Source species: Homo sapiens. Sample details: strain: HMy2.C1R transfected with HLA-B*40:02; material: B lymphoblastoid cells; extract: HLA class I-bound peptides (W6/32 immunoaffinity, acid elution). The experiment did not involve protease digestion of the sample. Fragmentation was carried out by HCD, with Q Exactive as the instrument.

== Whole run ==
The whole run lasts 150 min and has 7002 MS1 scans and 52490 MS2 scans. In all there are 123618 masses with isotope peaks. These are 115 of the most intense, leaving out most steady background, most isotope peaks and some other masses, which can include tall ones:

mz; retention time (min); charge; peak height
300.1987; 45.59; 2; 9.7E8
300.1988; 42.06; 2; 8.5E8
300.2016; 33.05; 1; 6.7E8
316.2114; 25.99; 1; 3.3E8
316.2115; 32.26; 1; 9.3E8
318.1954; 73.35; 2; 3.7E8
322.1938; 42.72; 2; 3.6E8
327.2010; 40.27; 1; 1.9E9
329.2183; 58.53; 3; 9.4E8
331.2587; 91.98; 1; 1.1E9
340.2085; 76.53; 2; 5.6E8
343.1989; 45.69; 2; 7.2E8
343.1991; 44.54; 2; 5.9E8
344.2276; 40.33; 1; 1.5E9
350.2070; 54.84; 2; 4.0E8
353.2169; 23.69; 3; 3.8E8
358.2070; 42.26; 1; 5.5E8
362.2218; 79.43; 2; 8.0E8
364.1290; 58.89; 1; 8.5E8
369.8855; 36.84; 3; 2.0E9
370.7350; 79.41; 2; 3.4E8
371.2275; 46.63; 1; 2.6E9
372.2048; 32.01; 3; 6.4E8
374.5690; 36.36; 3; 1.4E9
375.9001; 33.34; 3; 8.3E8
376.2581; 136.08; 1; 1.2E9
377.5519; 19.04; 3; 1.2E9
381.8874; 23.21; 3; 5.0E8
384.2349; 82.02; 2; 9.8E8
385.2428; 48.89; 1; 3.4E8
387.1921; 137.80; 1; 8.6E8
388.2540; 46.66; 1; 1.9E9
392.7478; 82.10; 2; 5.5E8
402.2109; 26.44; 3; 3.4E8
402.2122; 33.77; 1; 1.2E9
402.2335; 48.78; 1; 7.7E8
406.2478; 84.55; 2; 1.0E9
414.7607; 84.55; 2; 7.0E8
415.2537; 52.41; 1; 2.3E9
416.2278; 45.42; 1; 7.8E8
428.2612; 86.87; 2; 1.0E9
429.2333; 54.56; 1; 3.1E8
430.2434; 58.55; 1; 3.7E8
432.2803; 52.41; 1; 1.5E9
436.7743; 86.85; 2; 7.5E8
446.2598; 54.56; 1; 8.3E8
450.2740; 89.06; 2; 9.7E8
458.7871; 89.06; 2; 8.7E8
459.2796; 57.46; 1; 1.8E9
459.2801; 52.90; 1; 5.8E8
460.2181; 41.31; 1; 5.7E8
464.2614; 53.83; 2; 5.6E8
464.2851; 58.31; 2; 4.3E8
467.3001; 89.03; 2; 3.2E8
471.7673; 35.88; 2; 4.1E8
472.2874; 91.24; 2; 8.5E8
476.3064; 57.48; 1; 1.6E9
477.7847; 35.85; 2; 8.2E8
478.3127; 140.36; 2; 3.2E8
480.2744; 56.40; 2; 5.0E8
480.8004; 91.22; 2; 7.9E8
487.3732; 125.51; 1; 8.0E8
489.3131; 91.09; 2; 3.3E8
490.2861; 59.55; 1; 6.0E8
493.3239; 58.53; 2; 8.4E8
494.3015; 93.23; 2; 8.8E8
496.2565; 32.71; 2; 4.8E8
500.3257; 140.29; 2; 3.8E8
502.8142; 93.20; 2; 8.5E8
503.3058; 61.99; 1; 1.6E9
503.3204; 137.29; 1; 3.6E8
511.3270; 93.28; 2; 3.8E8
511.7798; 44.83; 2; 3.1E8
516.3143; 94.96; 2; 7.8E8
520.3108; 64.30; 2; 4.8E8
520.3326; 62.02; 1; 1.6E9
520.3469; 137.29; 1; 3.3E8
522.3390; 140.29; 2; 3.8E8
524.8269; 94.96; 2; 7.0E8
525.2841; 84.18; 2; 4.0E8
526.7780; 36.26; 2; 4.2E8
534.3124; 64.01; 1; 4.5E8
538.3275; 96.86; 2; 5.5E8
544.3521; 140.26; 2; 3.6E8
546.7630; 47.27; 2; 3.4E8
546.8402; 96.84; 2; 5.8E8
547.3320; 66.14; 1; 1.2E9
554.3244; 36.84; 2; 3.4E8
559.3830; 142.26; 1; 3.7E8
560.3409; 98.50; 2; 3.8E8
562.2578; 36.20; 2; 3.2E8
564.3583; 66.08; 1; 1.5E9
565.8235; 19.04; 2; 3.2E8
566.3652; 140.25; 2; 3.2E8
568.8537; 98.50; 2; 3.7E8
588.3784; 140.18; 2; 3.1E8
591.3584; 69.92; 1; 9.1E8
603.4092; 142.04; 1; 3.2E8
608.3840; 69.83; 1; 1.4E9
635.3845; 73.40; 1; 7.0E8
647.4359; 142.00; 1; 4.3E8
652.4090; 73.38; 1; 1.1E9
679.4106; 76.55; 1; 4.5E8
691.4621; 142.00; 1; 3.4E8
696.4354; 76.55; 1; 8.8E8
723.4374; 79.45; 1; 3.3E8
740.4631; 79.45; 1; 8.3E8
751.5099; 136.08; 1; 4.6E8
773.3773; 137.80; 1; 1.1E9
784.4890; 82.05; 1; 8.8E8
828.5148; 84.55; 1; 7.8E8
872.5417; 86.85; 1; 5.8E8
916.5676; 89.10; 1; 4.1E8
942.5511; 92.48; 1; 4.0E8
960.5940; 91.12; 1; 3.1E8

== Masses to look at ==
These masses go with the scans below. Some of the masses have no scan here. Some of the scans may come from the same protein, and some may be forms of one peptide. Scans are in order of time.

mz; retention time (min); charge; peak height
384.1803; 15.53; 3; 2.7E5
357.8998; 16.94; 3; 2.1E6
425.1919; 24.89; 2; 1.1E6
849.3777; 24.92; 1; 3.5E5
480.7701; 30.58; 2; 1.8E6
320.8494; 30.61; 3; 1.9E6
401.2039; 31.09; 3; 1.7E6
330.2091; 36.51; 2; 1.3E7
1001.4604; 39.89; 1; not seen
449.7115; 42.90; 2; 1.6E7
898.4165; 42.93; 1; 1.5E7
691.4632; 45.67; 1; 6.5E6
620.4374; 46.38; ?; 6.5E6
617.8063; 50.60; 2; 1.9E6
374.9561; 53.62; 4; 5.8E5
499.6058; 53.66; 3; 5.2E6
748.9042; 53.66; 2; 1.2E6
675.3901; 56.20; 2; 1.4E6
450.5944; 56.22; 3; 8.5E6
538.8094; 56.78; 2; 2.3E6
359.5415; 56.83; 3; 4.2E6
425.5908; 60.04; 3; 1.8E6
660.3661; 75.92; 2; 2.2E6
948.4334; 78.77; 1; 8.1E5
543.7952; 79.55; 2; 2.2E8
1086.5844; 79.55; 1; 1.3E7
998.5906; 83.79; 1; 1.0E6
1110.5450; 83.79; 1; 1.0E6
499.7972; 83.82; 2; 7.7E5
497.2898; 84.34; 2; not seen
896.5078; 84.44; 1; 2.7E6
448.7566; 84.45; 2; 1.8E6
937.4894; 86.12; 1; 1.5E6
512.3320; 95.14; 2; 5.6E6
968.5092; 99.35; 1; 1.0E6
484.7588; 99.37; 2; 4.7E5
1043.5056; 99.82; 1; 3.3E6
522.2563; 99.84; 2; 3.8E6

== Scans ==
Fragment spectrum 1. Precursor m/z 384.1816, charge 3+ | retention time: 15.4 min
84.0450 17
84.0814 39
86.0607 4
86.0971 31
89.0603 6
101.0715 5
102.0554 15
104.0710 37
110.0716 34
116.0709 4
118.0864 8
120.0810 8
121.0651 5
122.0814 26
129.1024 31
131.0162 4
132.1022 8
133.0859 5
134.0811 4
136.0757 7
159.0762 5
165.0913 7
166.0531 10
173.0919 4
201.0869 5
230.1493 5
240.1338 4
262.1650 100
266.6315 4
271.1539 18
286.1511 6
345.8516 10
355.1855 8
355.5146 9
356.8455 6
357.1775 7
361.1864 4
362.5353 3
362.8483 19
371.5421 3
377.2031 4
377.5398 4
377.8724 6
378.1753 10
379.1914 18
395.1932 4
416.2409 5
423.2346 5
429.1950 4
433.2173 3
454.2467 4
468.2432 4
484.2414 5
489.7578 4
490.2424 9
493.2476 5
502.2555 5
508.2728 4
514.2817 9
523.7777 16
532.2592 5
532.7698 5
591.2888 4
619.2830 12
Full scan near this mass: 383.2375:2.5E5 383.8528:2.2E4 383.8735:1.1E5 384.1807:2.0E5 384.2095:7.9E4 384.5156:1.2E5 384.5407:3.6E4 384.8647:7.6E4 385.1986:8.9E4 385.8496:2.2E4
Proposed peptides:
  REFGEHTKM[Oxidation] - confident, 99%
From: 85/88 kDa calcium-independent phospholipase A2 (PLA2G6, O60733)
Fragment matches:
- 84.0450: immonium E-18
- 84.0814: immonium K-17
- 102.0554: immonium E
- 110.0716: immonium H
- 120.0810: immonium F
- 166.0531: y1
- 230.1493: y2-64
- 266.6315: y4^2
- 286.1511: b2
- 362.8483: parent-64^3
- 378.1753: parent-18^3
- 395.1932: y3
- 429.1950: b7^2
- 433.2173: b3
- 484.2414: b8-18^2
- 490.2424: b4
- 493.2476: b8^2
- 532.2592: y4
- 591.2888: a5
- 619.2830: b5

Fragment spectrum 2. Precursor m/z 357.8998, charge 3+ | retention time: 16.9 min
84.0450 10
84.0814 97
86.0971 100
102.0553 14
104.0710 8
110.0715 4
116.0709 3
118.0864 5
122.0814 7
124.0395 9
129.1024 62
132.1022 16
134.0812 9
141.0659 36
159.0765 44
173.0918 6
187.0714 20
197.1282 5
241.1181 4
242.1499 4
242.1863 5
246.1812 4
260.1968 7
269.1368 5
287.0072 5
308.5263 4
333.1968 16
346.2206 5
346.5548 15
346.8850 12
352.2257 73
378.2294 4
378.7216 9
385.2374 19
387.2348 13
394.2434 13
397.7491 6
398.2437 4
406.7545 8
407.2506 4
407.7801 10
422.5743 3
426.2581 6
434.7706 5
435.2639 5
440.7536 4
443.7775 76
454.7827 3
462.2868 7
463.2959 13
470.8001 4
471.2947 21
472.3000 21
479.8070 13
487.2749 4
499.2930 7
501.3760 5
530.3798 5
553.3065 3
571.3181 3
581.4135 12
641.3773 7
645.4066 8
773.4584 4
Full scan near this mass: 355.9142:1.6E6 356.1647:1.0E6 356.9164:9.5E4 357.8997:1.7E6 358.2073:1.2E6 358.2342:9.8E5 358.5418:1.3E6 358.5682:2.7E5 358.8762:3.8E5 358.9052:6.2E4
Proposed peptides:
  KEANKKLKL - confident, 99%
From: ORC ubiquitin ligase 1 (OBI1, Q5W0B1)
Fragment matches:
- 84.0450: immonium E-18
- 84.0814: immonium K-17
- 86.0971: immonium L/I
- 102.0553: immonium E
- 132.1022: y1
- 241.1181: b2-17
- 242.1863: y2-18
- 260.1968: y2
- 352.2257: parent-17^3
- 397.7491: b7-18^2
- 398.2437: b7-17^2
- 406.7545: b7^2
- 407.7801: y7^2
- 462.2868: b8-17^2
- 463.2959: y8-18^2
- 470.8001: b8^2
- 472.3000: y8^2
- 501.3760: y4
- 553.3065: b5-18
- 571.3181: b5

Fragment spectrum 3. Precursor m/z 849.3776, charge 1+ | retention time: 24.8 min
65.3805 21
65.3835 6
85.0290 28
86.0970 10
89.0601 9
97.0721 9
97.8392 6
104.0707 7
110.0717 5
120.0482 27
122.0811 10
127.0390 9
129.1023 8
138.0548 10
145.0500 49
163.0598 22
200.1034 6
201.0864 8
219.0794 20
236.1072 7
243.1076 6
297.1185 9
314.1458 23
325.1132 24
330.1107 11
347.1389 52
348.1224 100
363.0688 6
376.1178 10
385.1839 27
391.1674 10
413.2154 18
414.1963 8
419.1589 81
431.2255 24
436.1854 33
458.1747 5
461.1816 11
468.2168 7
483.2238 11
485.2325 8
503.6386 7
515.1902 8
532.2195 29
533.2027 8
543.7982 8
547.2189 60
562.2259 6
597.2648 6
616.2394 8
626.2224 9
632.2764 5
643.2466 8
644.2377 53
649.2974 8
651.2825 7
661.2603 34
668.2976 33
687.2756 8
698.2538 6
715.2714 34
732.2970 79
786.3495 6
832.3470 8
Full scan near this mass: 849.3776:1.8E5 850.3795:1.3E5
Proposed peptides:
  AEM[Oxidation]AQNAV - confident, 99%
From: Catenin beta-1 (CTNNB1, P35222)
Fragment matches:
- 200.1034: internal AQ
- 201.0864: b2
- 219.0794: internal M[Oxidation]A
- 243.1076: internal QN
- 314.1458: internal AQN
- 347.1389: internal M[Oxidation]AQ
- 348.1224: b3
- 385.1839: internal AQNA
- 391.1674: a4
- 413.2154: y4-18
- 414.1963: y4-17
- 419.1589: b4
- 431.2255: y4
- 461.1816: internal M[Oxidation]AQN
- 485.2325: y5-17
- 547.2189: b5
- 597.2648: b6-64
- 632.2764: y6-17
- 643.2466: b6-18
- 644.2377: b6-17
- 649.2974: y6
- 661.2603: b6
- 668.2976: b7-64
- 715.2714: b7-17
- 732.2970: b7
- 832.3470: parent-17

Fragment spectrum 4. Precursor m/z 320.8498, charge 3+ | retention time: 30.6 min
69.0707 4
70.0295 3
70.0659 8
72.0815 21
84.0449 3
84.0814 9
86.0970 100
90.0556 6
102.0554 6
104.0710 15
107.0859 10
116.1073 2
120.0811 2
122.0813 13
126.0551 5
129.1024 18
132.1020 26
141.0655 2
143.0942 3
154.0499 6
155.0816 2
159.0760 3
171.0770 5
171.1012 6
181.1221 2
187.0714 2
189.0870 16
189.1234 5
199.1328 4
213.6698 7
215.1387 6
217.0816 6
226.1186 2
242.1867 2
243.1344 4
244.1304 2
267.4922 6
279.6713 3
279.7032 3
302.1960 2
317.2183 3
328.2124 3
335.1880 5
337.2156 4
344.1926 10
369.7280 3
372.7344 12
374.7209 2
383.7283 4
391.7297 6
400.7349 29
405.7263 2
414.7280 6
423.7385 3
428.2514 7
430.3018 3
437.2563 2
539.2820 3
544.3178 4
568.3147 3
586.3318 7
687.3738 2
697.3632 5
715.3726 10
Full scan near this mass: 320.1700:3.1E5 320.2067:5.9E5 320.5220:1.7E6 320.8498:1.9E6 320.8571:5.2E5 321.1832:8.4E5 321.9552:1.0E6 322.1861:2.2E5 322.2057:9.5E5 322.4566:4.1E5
Proposed peptides:
  SEADKIKVA - confident, 98%
From: Inosine-5'-monophosphate dehydrogenase 2 (IMPDH2, P12268)
Fragment matches:
- 72.0815: immonium V
- 84.0449: immonium E-18
- 84.0814: immonium K-17
- 86.0970: immonium L/I
- 90.0556: y1
- 102.0554: immonium E
- 189.0870: a2
- 189.1234: y2
- 217.0816: b2
- 279.7032: y5^2
- 317.2183: y3
- 328.2124: y6-18^2
- 337.2156: y6^2
- 372.7344: y7^2
- 428.2514: y8-18^2
- 430.3018: y4
- 437.2563: y8^2

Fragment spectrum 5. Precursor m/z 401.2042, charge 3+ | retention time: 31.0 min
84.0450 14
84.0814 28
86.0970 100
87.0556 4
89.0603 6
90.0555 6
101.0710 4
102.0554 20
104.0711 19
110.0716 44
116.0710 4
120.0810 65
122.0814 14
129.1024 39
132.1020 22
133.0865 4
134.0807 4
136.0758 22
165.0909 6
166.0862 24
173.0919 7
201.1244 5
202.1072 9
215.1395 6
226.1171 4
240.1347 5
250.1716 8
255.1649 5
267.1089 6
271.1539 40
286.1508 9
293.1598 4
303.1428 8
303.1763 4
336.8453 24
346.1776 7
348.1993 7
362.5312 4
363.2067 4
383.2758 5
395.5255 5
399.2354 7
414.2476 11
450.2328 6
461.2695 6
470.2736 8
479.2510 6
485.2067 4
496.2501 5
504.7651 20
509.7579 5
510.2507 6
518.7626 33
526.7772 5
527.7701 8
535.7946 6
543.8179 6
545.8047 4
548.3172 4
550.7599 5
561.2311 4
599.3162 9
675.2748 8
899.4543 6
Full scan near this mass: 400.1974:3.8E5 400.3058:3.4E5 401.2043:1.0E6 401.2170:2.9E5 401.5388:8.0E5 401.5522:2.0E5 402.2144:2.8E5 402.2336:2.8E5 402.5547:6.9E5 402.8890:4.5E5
Proposed peptides:
  REKLNEEHF - confident, 99%
From: Methionine synthase (MTR, Q99707)
Fragment matches:
- 84.0450: immonium E-18
- 84.0814: immonium K-17
- 86.0970: immonium L/I
- 87.0556: immonium N
- 102.0554: immonium E
- 110.0716: immonium H
- 120.0810: immonium F
- 166.0862: y1
- 255.1649: b4-18^2
- 267.1089: internal EH
- 286.1508: b2
- 303.1428: y2
- 395.5255: parent-17^3
- 414.2476: b3
- 450.2328: b7^2
- 509.7579: b8-18^2
- 510.2507: b8-17^2
- 518.7626: b8^2
- 561.2311: y4
- 675.2748: y5
- 899.4543: b7

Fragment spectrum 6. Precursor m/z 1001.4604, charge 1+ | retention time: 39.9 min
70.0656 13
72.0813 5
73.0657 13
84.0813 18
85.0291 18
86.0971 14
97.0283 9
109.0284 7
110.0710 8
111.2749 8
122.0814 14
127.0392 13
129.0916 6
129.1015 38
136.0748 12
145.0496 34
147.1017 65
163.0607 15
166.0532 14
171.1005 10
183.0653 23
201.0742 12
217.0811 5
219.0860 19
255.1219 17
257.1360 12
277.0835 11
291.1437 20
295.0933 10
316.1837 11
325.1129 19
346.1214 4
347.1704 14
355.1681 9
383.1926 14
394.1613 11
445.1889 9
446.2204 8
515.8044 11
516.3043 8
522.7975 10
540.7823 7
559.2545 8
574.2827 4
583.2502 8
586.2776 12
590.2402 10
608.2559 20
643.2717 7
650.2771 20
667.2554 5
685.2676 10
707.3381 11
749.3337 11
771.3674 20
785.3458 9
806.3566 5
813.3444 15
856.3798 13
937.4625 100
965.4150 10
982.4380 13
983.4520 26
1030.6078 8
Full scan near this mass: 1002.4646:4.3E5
Proposed peptides:
  TEKSGM[Oxidation]YGI - fairly confident, 90%
From: Protein CEBPZOS (CEBPZOS, A8MTT3)
Fragment matches:
- 84.0813: immonium K-17
- 86.0971: immonium L/I
- 136.0748: immonium Y
- 446.2204: b4
- 586.2776: b6-64
- 643.2717: y6
- 650.2771: b6
- 771.3674: y7
- 785.3458: a7
- 813.3444: b7
- 937.4625: parent-64
- 983.4520: parent-18

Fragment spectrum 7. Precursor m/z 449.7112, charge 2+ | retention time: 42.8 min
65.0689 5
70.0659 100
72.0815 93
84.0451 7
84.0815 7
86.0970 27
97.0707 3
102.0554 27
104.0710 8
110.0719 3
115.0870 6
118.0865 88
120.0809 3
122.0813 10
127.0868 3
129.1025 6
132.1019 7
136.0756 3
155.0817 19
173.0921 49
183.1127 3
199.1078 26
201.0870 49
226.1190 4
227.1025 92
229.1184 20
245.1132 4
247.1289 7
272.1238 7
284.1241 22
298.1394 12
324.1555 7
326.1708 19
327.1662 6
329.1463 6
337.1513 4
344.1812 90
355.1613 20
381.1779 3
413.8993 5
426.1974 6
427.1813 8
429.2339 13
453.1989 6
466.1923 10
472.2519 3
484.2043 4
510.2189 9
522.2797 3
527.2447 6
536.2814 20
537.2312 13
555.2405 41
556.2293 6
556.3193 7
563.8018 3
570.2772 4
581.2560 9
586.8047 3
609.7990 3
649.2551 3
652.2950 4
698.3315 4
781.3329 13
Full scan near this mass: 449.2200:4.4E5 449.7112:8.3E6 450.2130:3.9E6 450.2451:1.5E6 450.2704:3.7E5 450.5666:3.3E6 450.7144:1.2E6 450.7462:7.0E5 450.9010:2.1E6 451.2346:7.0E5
Proposed peptides:
  PQEEAPEV - fairly confident, 90%
Fragment matches:
- 70.0659: immonium P
- 72.0815: immonium V
- 84.0451: immonium E-18
- 102.0554: immonium E
- 118.0865: y1
- 173.0921: internal EA-28
- 199.1078: internal PE-28
- 201.0870: internal EA
- 226.1190: b2
- 227.1025: internal PE
- 229.1184: y2-18
- 247.1289: y2
- 298.1394: internal EAP
- 326.1708: y3-18
- 327.1662: a3
- 337.1513: b3-18
- 344.1812: y3
- 355.1613: b3
- 427.1813: internal EEAP
- 466.1923: b4-18
- 484.2043: b4
- 527.2447: a5
- 537.2312: b5-18
- 555.2405: b5
- 652.2950: b6
- 781.3329: b7

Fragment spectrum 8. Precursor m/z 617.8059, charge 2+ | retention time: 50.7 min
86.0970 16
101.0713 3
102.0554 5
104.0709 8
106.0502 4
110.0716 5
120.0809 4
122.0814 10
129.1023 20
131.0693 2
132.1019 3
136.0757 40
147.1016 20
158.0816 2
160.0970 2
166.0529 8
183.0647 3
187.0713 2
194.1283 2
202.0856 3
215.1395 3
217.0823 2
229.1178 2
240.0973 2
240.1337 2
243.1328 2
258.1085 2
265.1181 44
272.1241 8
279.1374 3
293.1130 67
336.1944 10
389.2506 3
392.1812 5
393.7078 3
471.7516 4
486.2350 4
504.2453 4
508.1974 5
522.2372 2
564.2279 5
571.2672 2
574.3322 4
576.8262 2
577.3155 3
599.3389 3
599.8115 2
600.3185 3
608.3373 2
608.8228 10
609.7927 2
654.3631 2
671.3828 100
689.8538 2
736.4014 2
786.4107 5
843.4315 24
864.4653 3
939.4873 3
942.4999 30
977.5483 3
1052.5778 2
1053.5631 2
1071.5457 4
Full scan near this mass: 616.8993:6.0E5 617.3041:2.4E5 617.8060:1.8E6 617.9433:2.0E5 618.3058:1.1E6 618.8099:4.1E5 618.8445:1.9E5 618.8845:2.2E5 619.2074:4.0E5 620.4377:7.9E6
Proposed peptides:
  YEVGDPGQRTL - confident, 99%
From: AT-rich interactive domain-containing protein 1A (ARID1A, O14497)
Fragment matches:
- 86.0970: immonium L/I
- 101.0713: immonium Q
- 102.0554: immonium E
- 132.1019: y1
- 136.0757: immonium Y
- 215.1395: y2-18
- 229.1178: internal EV
- 265.1181: a2
- 272.1241: internal VGD
- 293.1130: b2
- 336.1944: y6^2
- 389.2506: y3
- 392.1812: b3
- 393.7078: y7^2
- 471.7516: y9^2
- 564.2279: b5
- 574.3322: y5
- 654.3631: y6-17
- 671.3828: y6
- 786.4107: y7
- 843.4315: y8
- 942.4999: y9
- 1071.5457: y10

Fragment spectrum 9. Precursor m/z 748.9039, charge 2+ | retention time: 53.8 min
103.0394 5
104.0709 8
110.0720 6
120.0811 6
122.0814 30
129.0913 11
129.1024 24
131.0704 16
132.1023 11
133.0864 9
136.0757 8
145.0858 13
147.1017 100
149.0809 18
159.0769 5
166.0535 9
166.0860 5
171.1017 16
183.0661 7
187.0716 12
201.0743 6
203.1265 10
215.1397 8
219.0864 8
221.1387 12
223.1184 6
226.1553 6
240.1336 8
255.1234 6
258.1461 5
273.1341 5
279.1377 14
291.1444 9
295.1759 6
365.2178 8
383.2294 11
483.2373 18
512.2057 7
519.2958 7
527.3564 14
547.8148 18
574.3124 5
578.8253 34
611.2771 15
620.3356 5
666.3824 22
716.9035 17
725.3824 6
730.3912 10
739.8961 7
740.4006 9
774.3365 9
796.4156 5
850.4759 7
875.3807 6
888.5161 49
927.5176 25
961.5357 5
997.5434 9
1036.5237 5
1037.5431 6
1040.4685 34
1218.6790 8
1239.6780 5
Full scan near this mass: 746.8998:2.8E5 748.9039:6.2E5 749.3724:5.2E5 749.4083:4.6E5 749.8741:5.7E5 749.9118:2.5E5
Proposed peptides:
  KELEFSKDKILM[Oxidation] - fairly confident, 90%
From: ATP-dependent zinc metalloprotease YME1L1 (YME1L1, Q96TA2)
Fragment matches:
- 120.0811: immonium F
- 166.0535: y1
- 215.1397: y2-64
- 240.1336: b2-18
- 258.1461: b2
- 279.1377: y2
- 620.3356: y10^2
- 666.3824: b11^2
- 739.8961: parent-18^2
- 740.4006: parent-17^2
- 850.4759: y7
- 997.5434: y8
- 1218.6790: b10
- 1239.6780: y10

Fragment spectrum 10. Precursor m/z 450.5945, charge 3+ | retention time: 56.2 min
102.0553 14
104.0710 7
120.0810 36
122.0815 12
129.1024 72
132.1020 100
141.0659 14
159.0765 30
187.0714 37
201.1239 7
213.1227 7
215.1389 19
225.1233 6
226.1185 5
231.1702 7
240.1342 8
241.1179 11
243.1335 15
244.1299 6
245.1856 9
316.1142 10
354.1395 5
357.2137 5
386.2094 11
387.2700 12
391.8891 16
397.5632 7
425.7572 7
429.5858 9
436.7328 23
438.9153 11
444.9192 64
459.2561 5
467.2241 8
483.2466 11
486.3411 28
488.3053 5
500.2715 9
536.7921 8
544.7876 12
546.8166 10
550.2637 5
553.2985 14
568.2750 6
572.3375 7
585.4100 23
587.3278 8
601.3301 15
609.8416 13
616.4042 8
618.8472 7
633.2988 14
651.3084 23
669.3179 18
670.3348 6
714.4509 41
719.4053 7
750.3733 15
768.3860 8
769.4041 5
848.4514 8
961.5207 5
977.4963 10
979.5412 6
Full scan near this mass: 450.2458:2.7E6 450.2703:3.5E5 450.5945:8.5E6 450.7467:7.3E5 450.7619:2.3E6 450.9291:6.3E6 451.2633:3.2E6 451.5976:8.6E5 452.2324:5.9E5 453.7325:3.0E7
Proposed peptides:
  KELEFSKDKIL - confident, 99%
From: ATP-dependent zinc metalloprotease YME1L1 (YME1L1, Q96TA2)
Fragment matches:
- 102.0553: immonium E
- 120.0810: immonium F
- 132.1020: y1
- 240.1342: b2-18
- 241.1179: b2-17
- 245.1856: y2
- 357.2137: internal DKI
- 425.7572: y7^2
- 444.9192: parent-17^3
- 459.2561: internal SKDK
- 483.2466: b4-17
- 488.3053: y4
- 500.2715: b4
- 544.7876: b9-17^2
- 546.8166: y9^2
- 553.2985: b9^2
- 601.3301: b10-17^2
- 609.8416: b10^2
- 616.4042: y5
- 977.4963: b8
- 979.5412: y8

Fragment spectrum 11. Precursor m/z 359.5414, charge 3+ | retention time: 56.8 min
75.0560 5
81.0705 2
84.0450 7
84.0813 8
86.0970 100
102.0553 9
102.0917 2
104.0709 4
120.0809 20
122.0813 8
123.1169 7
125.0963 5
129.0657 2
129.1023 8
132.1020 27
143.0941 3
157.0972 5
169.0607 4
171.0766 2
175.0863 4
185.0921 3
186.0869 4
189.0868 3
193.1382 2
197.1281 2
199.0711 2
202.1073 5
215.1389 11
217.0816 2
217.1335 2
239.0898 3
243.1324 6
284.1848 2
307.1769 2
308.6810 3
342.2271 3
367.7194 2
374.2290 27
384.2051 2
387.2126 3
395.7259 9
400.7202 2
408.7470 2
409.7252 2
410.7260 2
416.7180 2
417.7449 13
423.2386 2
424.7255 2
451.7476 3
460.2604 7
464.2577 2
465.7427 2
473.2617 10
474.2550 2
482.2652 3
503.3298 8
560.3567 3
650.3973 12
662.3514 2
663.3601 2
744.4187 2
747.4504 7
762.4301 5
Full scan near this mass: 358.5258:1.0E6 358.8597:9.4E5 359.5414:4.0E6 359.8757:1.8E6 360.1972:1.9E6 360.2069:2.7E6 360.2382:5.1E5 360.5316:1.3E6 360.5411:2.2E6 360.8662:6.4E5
Proposed peptides:
  LESPFSRKL - confident, 99%
From: Neuroepithelial cell-transforming gene 1 protein (NET1, Q7Z628) (or a close relative)
Fragment matches:
- 84.0450: immonium E-18
- 84.0813: immonium K-17
- 86.0970: immonium L/I
- 102.0553: immonium E
- 120.0809: immonium F
- 132.1020: y1
- 157.0972: internal SP-28
- 185.0921: internal SP
- 189.0868: internal ES-28
- 199.0711: internal ES-18
- 215.1389: a2
- 217.0816: internal ES
- 243.1324: b2
- 374.2290: y6^2
- 417.7449: y7^2
- 464.2577: b8-18^2
- 473.2617: b8^2
- 482.2652: y8^2
- 503.3298: y4
- 650.3973: y5
- 747.4504: y6

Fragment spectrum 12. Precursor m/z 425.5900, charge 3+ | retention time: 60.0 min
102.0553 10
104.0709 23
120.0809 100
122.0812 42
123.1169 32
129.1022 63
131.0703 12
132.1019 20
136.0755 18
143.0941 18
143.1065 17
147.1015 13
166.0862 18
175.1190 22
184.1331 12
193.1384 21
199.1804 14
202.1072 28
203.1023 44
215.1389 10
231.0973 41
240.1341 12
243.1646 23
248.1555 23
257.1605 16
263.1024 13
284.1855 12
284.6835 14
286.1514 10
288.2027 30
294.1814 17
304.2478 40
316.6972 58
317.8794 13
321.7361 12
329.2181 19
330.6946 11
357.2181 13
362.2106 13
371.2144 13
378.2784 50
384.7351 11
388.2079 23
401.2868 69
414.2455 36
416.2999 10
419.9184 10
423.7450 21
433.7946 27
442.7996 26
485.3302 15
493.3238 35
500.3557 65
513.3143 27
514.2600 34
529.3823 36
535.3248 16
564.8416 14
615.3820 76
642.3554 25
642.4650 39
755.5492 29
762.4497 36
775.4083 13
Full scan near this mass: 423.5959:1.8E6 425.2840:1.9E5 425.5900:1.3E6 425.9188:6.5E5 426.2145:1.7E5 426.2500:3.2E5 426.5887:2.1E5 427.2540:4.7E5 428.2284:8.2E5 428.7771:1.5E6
Proposed peptides:
  REKVFDVIIR - confident, 99%
From: Histidine--tRNA ligase, cytoplasmic (HARS1, P12081)
Fragment matches:
- 102.0553: immonium E
- 120.0809: immonium F
- 175.1190: y1
- 248.1555: b4-18^2
- 257.1605: b4^2
- 286.1514: b2
- 288.2027: y2
- 330.6946: b5^2
- 388.2079: b6^2
- 401.2868: y3
- 414.2455: b3
- 419.9184: parent-17^3
- 500.3557: y4
- 513.3143: b4
- 615.3820: y5
- 762.4497: y6
- 775.4083: b6

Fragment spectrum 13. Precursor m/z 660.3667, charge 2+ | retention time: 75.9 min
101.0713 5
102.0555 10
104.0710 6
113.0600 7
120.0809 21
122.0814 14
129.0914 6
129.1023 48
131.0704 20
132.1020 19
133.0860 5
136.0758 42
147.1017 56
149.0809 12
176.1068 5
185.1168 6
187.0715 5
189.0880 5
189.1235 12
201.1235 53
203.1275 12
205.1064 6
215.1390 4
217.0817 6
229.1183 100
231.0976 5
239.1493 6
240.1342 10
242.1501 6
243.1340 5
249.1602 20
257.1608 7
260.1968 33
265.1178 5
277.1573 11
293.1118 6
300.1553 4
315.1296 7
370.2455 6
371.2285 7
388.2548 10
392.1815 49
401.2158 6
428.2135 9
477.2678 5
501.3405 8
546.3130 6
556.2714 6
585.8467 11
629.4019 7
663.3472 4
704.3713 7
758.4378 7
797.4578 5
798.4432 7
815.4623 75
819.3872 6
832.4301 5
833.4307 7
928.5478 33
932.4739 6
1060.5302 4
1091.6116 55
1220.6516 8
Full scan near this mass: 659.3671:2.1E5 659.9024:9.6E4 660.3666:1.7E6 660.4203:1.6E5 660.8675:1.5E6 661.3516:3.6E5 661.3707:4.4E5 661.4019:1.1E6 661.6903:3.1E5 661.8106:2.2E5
Proposed peptides:
  VEYLGEQIQKL - confident, 99%
From: Conserved oligomeric Golgi complex subunit 2 (COG2, Q14746)
Fragment matches:
- 101.0713: immonium Q
- 102.0555: immonium E
- 132.1020: y1
- 136.0758: immonium Y
- 187.0715: internal GE
- 201.1235: a2
- 229.1183: b2
- 242.1501: internal QI
- 249.1602: internal YL-28
- 257.1608: internal QK
- 260.1968: y2
- 265.1178: internal EY-28
- 277.1573: internal YL
- 293.1118: internal EY
- 300.1553: internal LGE
- 315.1296: internal GEQ
- 370.2455: y3-18
- 371.2285: y3-17
- 388.2548: y3
- 392.1815: b3
- 428.2135: internal LGEQ
- 501.3405: y4
- 546.3130: y9^2
- 629.4019: y5
- 758.4378: y6
- 797.4578: y7-18
- 798.4432: y7-17
- 815.4623: y7
- 819.3872: b7
- 928.5478: y8
- 932.4739: b8
- 1060.5302: b9
- 1091.6116: y9
- 1220.6516: y10

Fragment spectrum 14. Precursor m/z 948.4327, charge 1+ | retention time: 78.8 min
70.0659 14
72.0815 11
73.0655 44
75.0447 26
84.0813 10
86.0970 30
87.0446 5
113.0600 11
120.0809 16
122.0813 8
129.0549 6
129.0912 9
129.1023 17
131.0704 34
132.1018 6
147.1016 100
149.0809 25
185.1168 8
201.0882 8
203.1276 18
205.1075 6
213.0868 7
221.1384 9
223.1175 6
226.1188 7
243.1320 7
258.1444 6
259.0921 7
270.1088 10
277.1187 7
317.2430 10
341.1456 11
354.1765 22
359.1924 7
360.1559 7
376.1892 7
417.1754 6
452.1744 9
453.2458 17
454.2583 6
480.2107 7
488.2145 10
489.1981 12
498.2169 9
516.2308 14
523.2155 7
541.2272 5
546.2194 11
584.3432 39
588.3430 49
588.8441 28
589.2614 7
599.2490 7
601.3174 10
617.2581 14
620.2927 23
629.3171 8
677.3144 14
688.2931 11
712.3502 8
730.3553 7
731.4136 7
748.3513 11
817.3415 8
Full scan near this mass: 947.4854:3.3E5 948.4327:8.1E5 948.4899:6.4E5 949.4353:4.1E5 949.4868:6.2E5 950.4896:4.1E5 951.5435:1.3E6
Proposed peptides:
  AEAGPDFEL - confident, 99%
From: Rhotekin (RTKN, Q9BST9)
Fragment matches:
- 70.0659: immonium P
- 86.0970: immonium L/I
- 120.0809: immonium F
- 132.1018: y1
- 201.0882: b2
- 243.1320: y2-18
- 523.2155: b6-18
- 541.2272: b6
- 620.2927: y5
- 677.3144: y6
- 688.2931: b7
- 748.3513: y7
- 817.3415: b8

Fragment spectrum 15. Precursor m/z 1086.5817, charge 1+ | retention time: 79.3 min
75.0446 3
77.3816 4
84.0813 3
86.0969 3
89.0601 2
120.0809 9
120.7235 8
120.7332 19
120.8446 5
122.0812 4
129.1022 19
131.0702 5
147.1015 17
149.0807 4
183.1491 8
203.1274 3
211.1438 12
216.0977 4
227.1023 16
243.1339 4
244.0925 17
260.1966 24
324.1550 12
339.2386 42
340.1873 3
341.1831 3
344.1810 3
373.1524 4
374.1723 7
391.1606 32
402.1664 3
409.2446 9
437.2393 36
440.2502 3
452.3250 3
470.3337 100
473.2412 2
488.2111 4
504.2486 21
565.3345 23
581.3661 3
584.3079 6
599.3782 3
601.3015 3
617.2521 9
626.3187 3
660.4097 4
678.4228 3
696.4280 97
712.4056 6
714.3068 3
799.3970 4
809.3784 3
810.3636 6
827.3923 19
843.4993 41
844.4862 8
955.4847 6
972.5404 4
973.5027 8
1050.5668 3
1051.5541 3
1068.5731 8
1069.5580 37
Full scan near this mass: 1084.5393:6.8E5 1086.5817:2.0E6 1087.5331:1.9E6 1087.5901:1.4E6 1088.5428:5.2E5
Proposed peptides:
  NEFPEPIKL - confident, 99%
From: Ras-related protein Rab-7a (RAB7A, P51149)
Fragment matches:
- 84.0813: immonium K-17
- 86.0969: immonium L/I
- 120.0809: immonium F
- 183.1491: internal PI-28
- 211.1438: internal PI
- 216.0977: a2
- 227.1023: internal PE
- 244.0925: b2
- 260.1966: y2
- 324.1550: internal PEP
- 339.2386: internal PIK
- 340.1873: internal EPI
- 374.1723: internal EFP
- 391.1606: b3
- 437.2393: internal PEPI
- 452.3250: y4-18
- 470.3337: y4
- 488.2111: b4
- 565.3345: internal PEPIK
- 581.3661: y5-18
- 599.3782: y5
- 617.2521: b5
- 678.4228: y6-18
- 696.4280: y6
- 714.3068: b6
- 799.3970: a7
- 809.3784: b7-18
- 810.3636: b7-17
- 827.3923: b7
- 843.4993: y7
- 955.4847: b8
- 972.5404: y8
- 1068.5731: parent-18
- 1069.5580: parent-17

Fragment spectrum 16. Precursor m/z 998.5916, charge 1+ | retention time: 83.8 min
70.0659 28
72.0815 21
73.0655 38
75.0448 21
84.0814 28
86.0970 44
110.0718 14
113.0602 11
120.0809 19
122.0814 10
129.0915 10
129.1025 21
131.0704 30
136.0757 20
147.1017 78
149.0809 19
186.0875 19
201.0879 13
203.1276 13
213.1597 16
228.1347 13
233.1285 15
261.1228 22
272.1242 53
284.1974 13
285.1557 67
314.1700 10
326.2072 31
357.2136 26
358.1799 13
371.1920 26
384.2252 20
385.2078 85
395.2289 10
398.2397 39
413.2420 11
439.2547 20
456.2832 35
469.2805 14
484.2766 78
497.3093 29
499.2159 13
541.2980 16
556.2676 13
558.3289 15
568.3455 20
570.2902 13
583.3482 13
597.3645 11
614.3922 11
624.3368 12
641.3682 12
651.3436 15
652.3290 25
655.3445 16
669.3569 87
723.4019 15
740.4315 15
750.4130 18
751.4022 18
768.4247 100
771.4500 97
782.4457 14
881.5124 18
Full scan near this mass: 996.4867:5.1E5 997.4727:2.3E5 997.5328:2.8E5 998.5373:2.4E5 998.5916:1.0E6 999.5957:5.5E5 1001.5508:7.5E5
Proposed peptides:
  AEALVGQVLV - confident, 99%
From: Conserved oligomeric Golgi complex subunit 2 (COG2, Q14746)
Fragment matches:
- 72.0815: immonium V
- 86.0970: immonium L/I
- 201.0879: b2
- 213.1597: y2-18
- 272.1242: b3
- 284.1974: internal ALV
- 285.1557: internal VGQ
- 314.1700: internal EAL
- 357.2136: a4
- 384.2252: internal VGQV
- 385.2078: b4
- 398.2397: internal LVGQ
- 413.2420: internal EALV
- 456.2832: a5
- 484.2766: b5
- 541.2980: b6
- 597.3645: y6-17
- 614.3922: y6
- 651.3436: b7-18
- 652.3290: b7-17
- 669.3569: b7
- 740.4315: a8
- 750.4130: b8-18
- 751.4022: b8-17
- 768.4247: b8
- 881.5124: b9

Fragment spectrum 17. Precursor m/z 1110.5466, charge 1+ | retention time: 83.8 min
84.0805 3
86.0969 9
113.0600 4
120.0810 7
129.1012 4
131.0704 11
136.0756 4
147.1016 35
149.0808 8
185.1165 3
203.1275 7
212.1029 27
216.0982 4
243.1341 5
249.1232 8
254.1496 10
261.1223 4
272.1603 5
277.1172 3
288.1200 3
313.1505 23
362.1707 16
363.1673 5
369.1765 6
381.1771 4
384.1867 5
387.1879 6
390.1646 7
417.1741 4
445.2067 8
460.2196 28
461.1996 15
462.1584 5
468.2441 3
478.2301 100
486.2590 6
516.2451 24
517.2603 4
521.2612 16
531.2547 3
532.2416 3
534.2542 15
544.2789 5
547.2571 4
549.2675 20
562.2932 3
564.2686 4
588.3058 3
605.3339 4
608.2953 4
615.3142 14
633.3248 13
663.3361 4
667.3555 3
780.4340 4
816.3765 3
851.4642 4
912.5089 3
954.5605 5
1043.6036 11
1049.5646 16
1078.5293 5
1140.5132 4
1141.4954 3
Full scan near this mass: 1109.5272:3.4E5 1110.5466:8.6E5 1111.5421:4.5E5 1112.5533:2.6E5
Proposed peptides:
  VFDVTAPNTF - fairly confident, 90%
From: Ras-related protein Rab-7a (RAB7A, P51149)
Fragment matches:
- 120.0810: immonium F
- 249.1232: y2-18
- 254.1496: internal VTA-18
- 272.1603: internal VTA
- 313.1505: internal PNT
- 362.1707: b3
- 363.1673: y3-18
- 381.1771: y3
- 384.1867: internal TAPN
- 387.1879: internal DVTA
- 460.2196: y4-18
- 478.2301: y4
- 531.2547: y5-18
- 532.2416: y5-17
- 544.2789: b5-18
- 549.2675: y5
- 562.2932: b5
- 605.3339: a6
- 615.3142: b6-18
- 633.3248: b6

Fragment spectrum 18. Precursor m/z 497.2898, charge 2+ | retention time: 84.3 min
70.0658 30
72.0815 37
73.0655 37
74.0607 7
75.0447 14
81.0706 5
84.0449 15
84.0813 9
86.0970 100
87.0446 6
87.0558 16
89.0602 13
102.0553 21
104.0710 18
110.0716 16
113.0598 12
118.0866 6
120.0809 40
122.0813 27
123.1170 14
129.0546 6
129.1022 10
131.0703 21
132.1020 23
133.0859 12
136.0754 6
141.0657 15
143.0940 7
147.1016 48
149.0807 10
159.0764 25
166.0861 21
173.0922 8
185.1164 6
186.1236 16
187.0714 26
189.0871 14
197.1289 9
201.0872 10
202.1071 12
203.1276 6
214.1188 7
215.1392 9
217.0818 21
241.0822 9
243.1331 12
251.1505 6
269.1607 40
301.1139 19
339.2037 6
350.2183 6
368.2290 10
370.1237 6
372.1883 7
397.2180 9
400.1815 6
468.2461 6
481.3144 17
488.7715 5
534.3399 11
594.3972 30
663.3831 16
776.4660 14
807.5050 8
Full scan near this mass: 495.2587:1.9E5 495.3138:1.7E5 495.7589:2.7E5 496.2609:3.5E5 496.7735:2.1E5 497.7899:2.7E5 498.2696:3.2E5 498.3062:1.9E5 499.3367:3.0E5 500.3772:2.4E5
Proposed peptides:
  GENVLLVHL - confident, 99%
From: U7 snRNA-associated Sm-like protein LSm11 (LSM11, P83369)
Fragment matches:
- 72.0815: immonium V
- 84.0449: immonium E-18
- 86.0970: immonium L/I
- 87.0558: immonium N
- 102.0553: immonium E
- 110.0716: immonium H
- 132.1020: y1
- 159.0764: a2
- 187.0714: b2
- 251.1505: y2-18
- 269.1607: y2
- 301.1139: b3
- 350.2183: y3-18
- 368.2290: y3
- 372.1883: a4
- 400.1815: b4
- 481.3144: y4
- 488.7715: parent-17^2
- 594.3972: y5
- 807.5050: y7

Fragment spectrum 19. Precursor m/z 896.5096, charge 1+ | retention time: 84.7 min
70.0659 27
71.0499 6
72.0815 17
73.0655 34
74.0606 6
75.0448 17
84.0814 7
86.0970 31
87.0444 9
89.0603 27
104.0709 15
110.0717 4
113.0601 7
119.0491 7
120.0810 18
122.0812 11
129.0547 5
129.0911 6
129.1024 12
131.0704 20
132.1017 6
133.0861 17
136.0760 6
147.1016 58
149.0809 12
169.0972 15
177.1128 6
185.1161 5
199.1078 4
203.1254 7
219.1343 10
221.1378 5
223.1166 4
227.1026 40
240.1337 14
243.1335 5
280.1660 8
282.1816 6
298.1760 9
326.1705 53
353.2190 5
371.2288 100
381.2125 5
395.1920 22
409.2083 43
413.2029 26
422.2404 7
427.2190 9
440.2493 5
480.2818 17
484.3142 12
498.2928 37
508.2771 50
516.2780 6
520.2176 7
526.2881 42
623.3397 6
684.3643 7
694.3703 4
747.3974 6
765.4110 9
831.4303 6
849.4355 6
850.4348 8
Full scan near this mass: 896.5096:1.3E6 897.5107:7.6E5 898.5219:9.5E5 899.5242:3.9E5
Proposed peptides:
  PEVSLPAAL - confident, 99%
From: Immediate early response gene 2 protein (IER2, Q9BTL4)
Fragment matches:
- 70.0659: immonium P
- 72.0815: immonium V
- 86.0970: immonium L/I
- 132.1017: y1
- 169.0972: internal PA
- 199.1078: a2
- 227.1026: b2
- 240.1337: internal PAA
- 282.1816: internal LPA
- 298.1760: a3
- 326.1705: b3
- 353.2190: y4-18
- 371.2288: y4
- 395.1920: b4-18
- 413.2029: b4
- 484.3142: y5
- 498.2928: a5
- 508.2771: b5-18
- 526.2881: b5
- 623.3397: b6
- 694.3703: b7
- 747.3974: b8-18
- 765.4110: b8

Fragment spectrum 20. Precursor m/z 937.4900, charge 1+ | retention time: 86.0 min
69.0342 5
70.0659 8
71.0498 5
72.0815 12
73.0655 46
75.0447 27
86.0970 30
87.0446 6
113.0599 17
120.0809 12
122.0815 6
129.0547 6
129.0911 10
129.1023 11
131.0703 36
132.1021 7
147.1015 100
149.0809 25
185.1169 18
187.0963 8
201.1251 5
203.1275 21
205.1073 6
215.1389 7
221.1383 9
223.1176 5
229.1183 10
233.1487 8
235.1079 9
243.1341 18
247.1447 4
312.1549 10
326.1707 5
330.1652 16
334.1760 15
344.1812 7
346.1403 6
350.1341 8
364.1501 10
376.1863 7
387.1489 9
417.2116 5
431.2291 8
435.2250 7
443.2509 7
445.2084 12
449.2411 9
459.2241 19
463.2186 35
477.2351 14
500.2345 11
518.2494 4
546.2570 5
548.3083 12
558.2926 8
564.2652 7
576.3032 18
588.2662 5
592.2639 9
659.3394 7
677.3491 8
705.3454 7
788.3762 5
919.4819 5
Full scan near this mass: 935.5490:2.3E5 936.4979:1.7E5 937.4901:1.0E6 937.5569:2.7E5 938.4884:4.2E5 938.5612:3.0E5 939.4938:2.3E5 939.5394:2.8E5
Proposed peptides:
  IESFVETL - confident, 99%
From: Translation initiation factor eIF2B subunit beta (EIF2B2, P49770)
Fragment matches:
- 72.0815: immonium V
- 86.0970: immonium L/I
- 120.0809: immonium F
- 132.1021: y1
- 215.1389: a2
- 233.1487: y2
- 243.1341: b2
- 330.1652: b3
- 334.1760: internal SFV
- 344.1812: y3-18
- 346.1403: internal ESF-18
- 364.1501: internal ESF
- 376.1863: internal FVE
- 443.2509: y4-18
- 449.2411: a4
- 459.2241: b4-18
- 463.2186: internal ESFV
- 477.2351: b4
- 548.3083: a5
- 558.2926: b5-18
- 576.3032: b5
- 677.3491: y6-18
- 705.3454: b6
- 788.3762: b7-18
- 919.4819: parent-18

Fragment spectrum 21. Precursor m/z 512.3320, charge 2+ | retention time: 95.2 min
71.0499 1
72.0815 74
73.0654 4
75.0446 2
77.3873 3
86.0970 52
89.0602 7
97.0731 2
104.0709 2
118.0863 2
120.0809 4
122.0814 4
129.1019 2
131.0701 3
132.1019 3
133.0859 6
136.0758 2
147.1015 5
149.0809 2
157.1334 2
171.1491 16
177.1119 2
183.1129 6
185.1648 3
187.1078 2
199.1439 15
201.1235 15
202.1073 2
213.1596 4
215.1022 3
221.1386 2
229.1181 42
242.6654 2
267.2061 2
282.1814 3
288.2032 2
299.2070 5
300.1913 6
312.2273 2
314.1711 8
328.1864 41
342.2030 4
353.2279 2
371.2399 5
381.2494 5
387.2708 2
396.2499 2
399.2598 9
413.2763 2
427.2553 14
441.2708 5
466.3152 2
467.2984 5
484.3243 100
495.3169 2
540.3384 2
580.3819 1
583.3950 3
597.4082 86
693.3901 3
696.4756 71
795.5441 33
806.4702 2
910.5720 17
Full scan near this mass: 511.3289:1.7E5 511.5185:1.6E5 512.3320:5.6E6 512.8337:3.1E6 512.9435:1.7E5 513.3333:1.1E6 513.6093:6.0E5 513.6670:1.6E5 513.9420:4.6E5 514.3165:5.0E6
Proposed peptides:
  LDVVLPVRL - confident, 99%
From: Free fatty acid receptor 2 (FFAR2, O15552)
Fragment matches:
- 72.0815: immonium V
- 86.0970: immonium L/I
- 132.1019: y1
- 171.1491: internal VV-28
- 185.1648: internal VL-28
- 187.1078: internal DV-28
- 199.1439: internal VV
- 201.1235: a2
- 213.1596: internal VL
- 215.1022: internal DV
- 229.1181: b2
- 242.6654: y4^2
- 288.2032: y2
- 299.2070: y5^2
- 300.1913: a3
- 312.2273: internal VVL
- 314.1711: internal DVV
- 328.1864: b3
- 353.2279: internal PVR
- 387.2708: y3
- 399.2598: a4
- 427.2553: b4
- 466.3152: y4-18
- 467.2984: y4-17
- 484.3243: y4
- 540.3384: b5
- 580.3819: y5-17
- 597.4082: y5
- 696.4756: y6
- 795.5441: y7
- 910.5720: y8

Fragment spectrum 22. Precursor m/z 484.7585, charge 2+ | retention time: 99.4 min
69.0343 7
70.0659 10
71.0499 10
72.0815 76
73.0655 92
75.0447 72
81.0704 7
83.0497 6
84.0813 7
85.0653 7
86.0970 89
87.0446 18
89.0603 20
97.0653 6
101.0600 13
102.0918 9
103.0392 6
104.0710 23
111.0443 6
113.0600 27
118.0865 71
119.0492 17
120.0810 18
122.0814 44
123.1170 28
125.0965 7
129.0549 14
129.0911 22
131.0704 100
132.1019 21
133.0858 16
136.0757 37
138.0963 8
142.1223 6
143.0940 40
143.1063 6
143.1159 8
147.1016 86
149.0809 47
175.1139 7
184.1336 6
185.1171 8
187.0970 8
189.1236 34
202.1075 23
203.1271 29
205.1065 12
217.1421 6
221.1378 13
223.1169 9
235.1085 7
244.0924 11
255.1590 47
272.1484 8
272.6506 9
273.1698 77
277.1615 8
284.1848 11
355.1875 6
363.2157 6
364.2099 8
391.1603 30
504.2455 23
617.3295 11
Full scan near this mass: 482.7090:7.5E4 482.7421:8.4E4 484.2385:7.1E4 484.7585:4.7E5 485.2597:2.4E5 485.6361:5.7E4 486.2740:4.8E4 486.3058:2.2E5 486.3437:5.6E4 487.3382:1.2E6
Proposed peptides:
  NEFILYAV - fairly confident, 95%
From: Sortilin-related receptor (SORL1, Q92673)
Fragment matches:
- 72.0815: immonium V
- 86.0970: immonium L/I
- 118.0865: y1
- 120.0810: immonium F
- 136.0757: immonium Y
- 189.1236: y2
- 244.0924: b2
- 391.1603: b3
- 504.2455: b4
- 617.3295: b5

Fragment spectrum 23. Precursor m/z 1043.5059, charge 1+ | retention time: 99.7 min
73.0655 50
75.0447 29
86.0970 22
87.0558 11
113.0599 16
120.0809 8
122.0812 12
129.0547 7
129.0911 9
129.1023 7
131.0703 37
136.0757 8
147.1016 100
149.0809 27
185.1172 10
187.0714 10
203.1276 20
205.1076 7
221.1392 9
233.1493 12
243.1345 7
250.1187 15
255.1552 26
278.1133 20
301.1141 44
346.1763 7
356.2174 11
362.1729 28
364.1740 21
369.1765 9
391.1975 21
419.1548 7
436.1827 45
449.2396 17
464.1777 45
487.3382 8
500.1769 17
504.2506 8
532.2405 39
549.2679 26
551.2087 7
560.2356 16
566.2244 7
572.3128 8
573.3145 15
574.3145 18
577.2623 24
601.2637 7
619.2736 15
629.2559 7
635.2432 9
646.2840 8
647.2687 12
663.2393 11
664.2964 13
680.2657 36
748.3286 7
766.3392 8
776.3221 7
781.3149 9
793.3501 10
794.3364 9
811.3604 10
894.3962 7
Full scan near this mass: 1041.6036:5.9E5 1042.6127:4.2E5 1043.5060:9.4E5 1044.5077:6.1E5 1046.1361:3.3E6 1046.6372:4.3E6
Proposed peptides:
  GENYLSFTL - confident, 99%
From: Sortilin-related receptor (SORL1, Q92673)
Fragment matches:
- 86.0970: immonium L/I
- 87.0558: immonium N
- 120.0809: immonium F
- 136.0757: immonium Y
- 187.0714: b2
- 233.1493: y2
- 301.1141: b3
- 391.1975: internal NYL
- 436.1827: a4
- 449.2396: y4-18
- 464.1777: b4
- 549.2679: a5
- 560.2356: b5-17
- 577.2623: b5
- 646.2840: b6-18
- 647.2687: b6-17
- 664.2964: b6
- 793.3501: b7-18
- 794.3364: b7-17
- 811.3604: b7
- 894.3962: b8-18

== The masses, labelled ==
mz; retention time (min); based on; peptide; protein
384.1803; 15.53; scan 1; REFGEHTKM[Oxidation]; PLA2G6
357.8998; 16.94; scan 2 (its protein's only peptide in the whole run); KEANKKLKL; OBI1 (rests on one peptide)
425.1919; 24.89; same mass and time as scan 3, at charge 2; AEM[Oxidation]AQNAV; CTNNB1
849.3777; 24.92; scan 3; AEM[Oxidation]AQNAV; CTNNB1
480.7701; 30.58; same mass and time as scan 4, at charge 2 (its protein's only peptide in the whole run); SEADKIKVA; IMPDH2 (rests on one peptide)
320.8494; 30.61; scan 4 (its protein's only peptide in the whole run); SEADKIKVA; IMPDH2 (rests on one peptide)
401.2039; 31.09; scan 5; REKLNEEHF; MTR
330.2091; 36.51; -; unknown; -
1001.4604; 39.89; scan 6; TEKSGM[Oxidation]YGI; CEBPZOS
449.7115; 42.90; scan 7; PQEEAPEV; -
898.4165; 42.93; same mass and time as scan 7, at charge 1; PQEEAPEV; -
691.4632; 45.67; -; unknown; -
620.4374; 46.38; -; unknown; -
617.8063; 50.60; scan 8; YEVGDPGQRTL; ARID1A
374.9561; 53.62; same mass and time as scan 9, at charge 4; KELEFSKDKILM[Oxidation]; YME1L1
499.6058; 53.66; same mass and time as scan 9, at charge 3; KELEFSKDKILM[Oxidation]; YME1L1
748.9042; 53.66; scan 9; KELEFSKDKILM[Oxidation]; YME1L1
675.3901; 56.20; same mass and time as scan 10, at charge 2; KELEFSKDKIL; YME1L1
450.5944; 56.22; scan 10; KELEFSKDKIL; YME1L1
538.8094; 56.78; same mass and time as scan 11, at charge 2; LESPFSRKL; NET1 (or a close relative)
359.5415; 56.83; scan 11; LESPFSRKL; NET1 (or a close relative)
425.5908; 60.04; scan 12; REKVFDVIIR; HARS1
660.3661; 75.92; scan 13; VEYLGEQIQKL; COG2
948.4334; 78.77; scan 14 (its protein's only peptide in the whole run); AEAGPDFEL; RTKN (rests on one peptide)
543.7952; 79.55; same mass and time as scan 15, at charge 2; NEFPEPIKL; RAB7A
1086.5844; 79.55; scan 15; NEFPEPIKL; RAB7A
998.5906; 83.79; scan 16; AEALVGQVLV; COG2
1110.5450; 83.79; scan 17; VFDVTAPNTF; RAB7A
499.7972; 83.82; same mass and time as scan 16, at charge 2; AEALVGQVLV; COG2
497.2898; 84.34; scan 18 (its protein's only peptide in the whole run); GENVLLVHL; LSM11 (rests on one peptide)
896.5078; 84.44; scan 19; PEVSLPAAL; IER2
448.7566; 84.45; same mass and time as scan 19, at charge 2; PEVSLPAAL; IER2
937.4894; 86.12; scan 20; IESFVETL; EIF2B2
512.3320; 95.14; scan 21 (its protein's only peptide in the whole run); LDVVLPVRL; FFAR2 (rests on one peptide)
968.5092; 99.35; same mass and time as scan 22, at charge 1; NEFILYAV; SORL1
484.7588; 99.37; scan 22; NEFILYAV; SORL1
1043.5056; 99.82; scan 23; GENYLSFTL; SORL1
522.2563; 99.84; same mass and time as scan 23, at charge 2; GENYLSFTL; SORL1

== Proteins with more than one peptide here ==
- Scans 9 and 10: 2 peptides of ATP-dependent zinc metalloprotease YME1L1 (YME1L1, Q96TA2). These scans cover residues 568-579 of its 773 residues.
- Scans 13 and 16: 2 peptides of Conserved oligomeric Golgi complex subunit 2 (COG2, Q14746). These scans cover residues 243-252 and 699-709 of its 738 residues.
- Scans 15 and 17: 2 peptides of Ras-related protein Rab-7a (RAB7A, P51149). These scans cover residues 87-96 and 184-192 of its 207 residues.
- Scans 22 and 23: 2 peptides of Sortilin-related receptor (SORL1, Q92673). These scans cover residues 758-765 and 1759-1767 of its 2214 residues.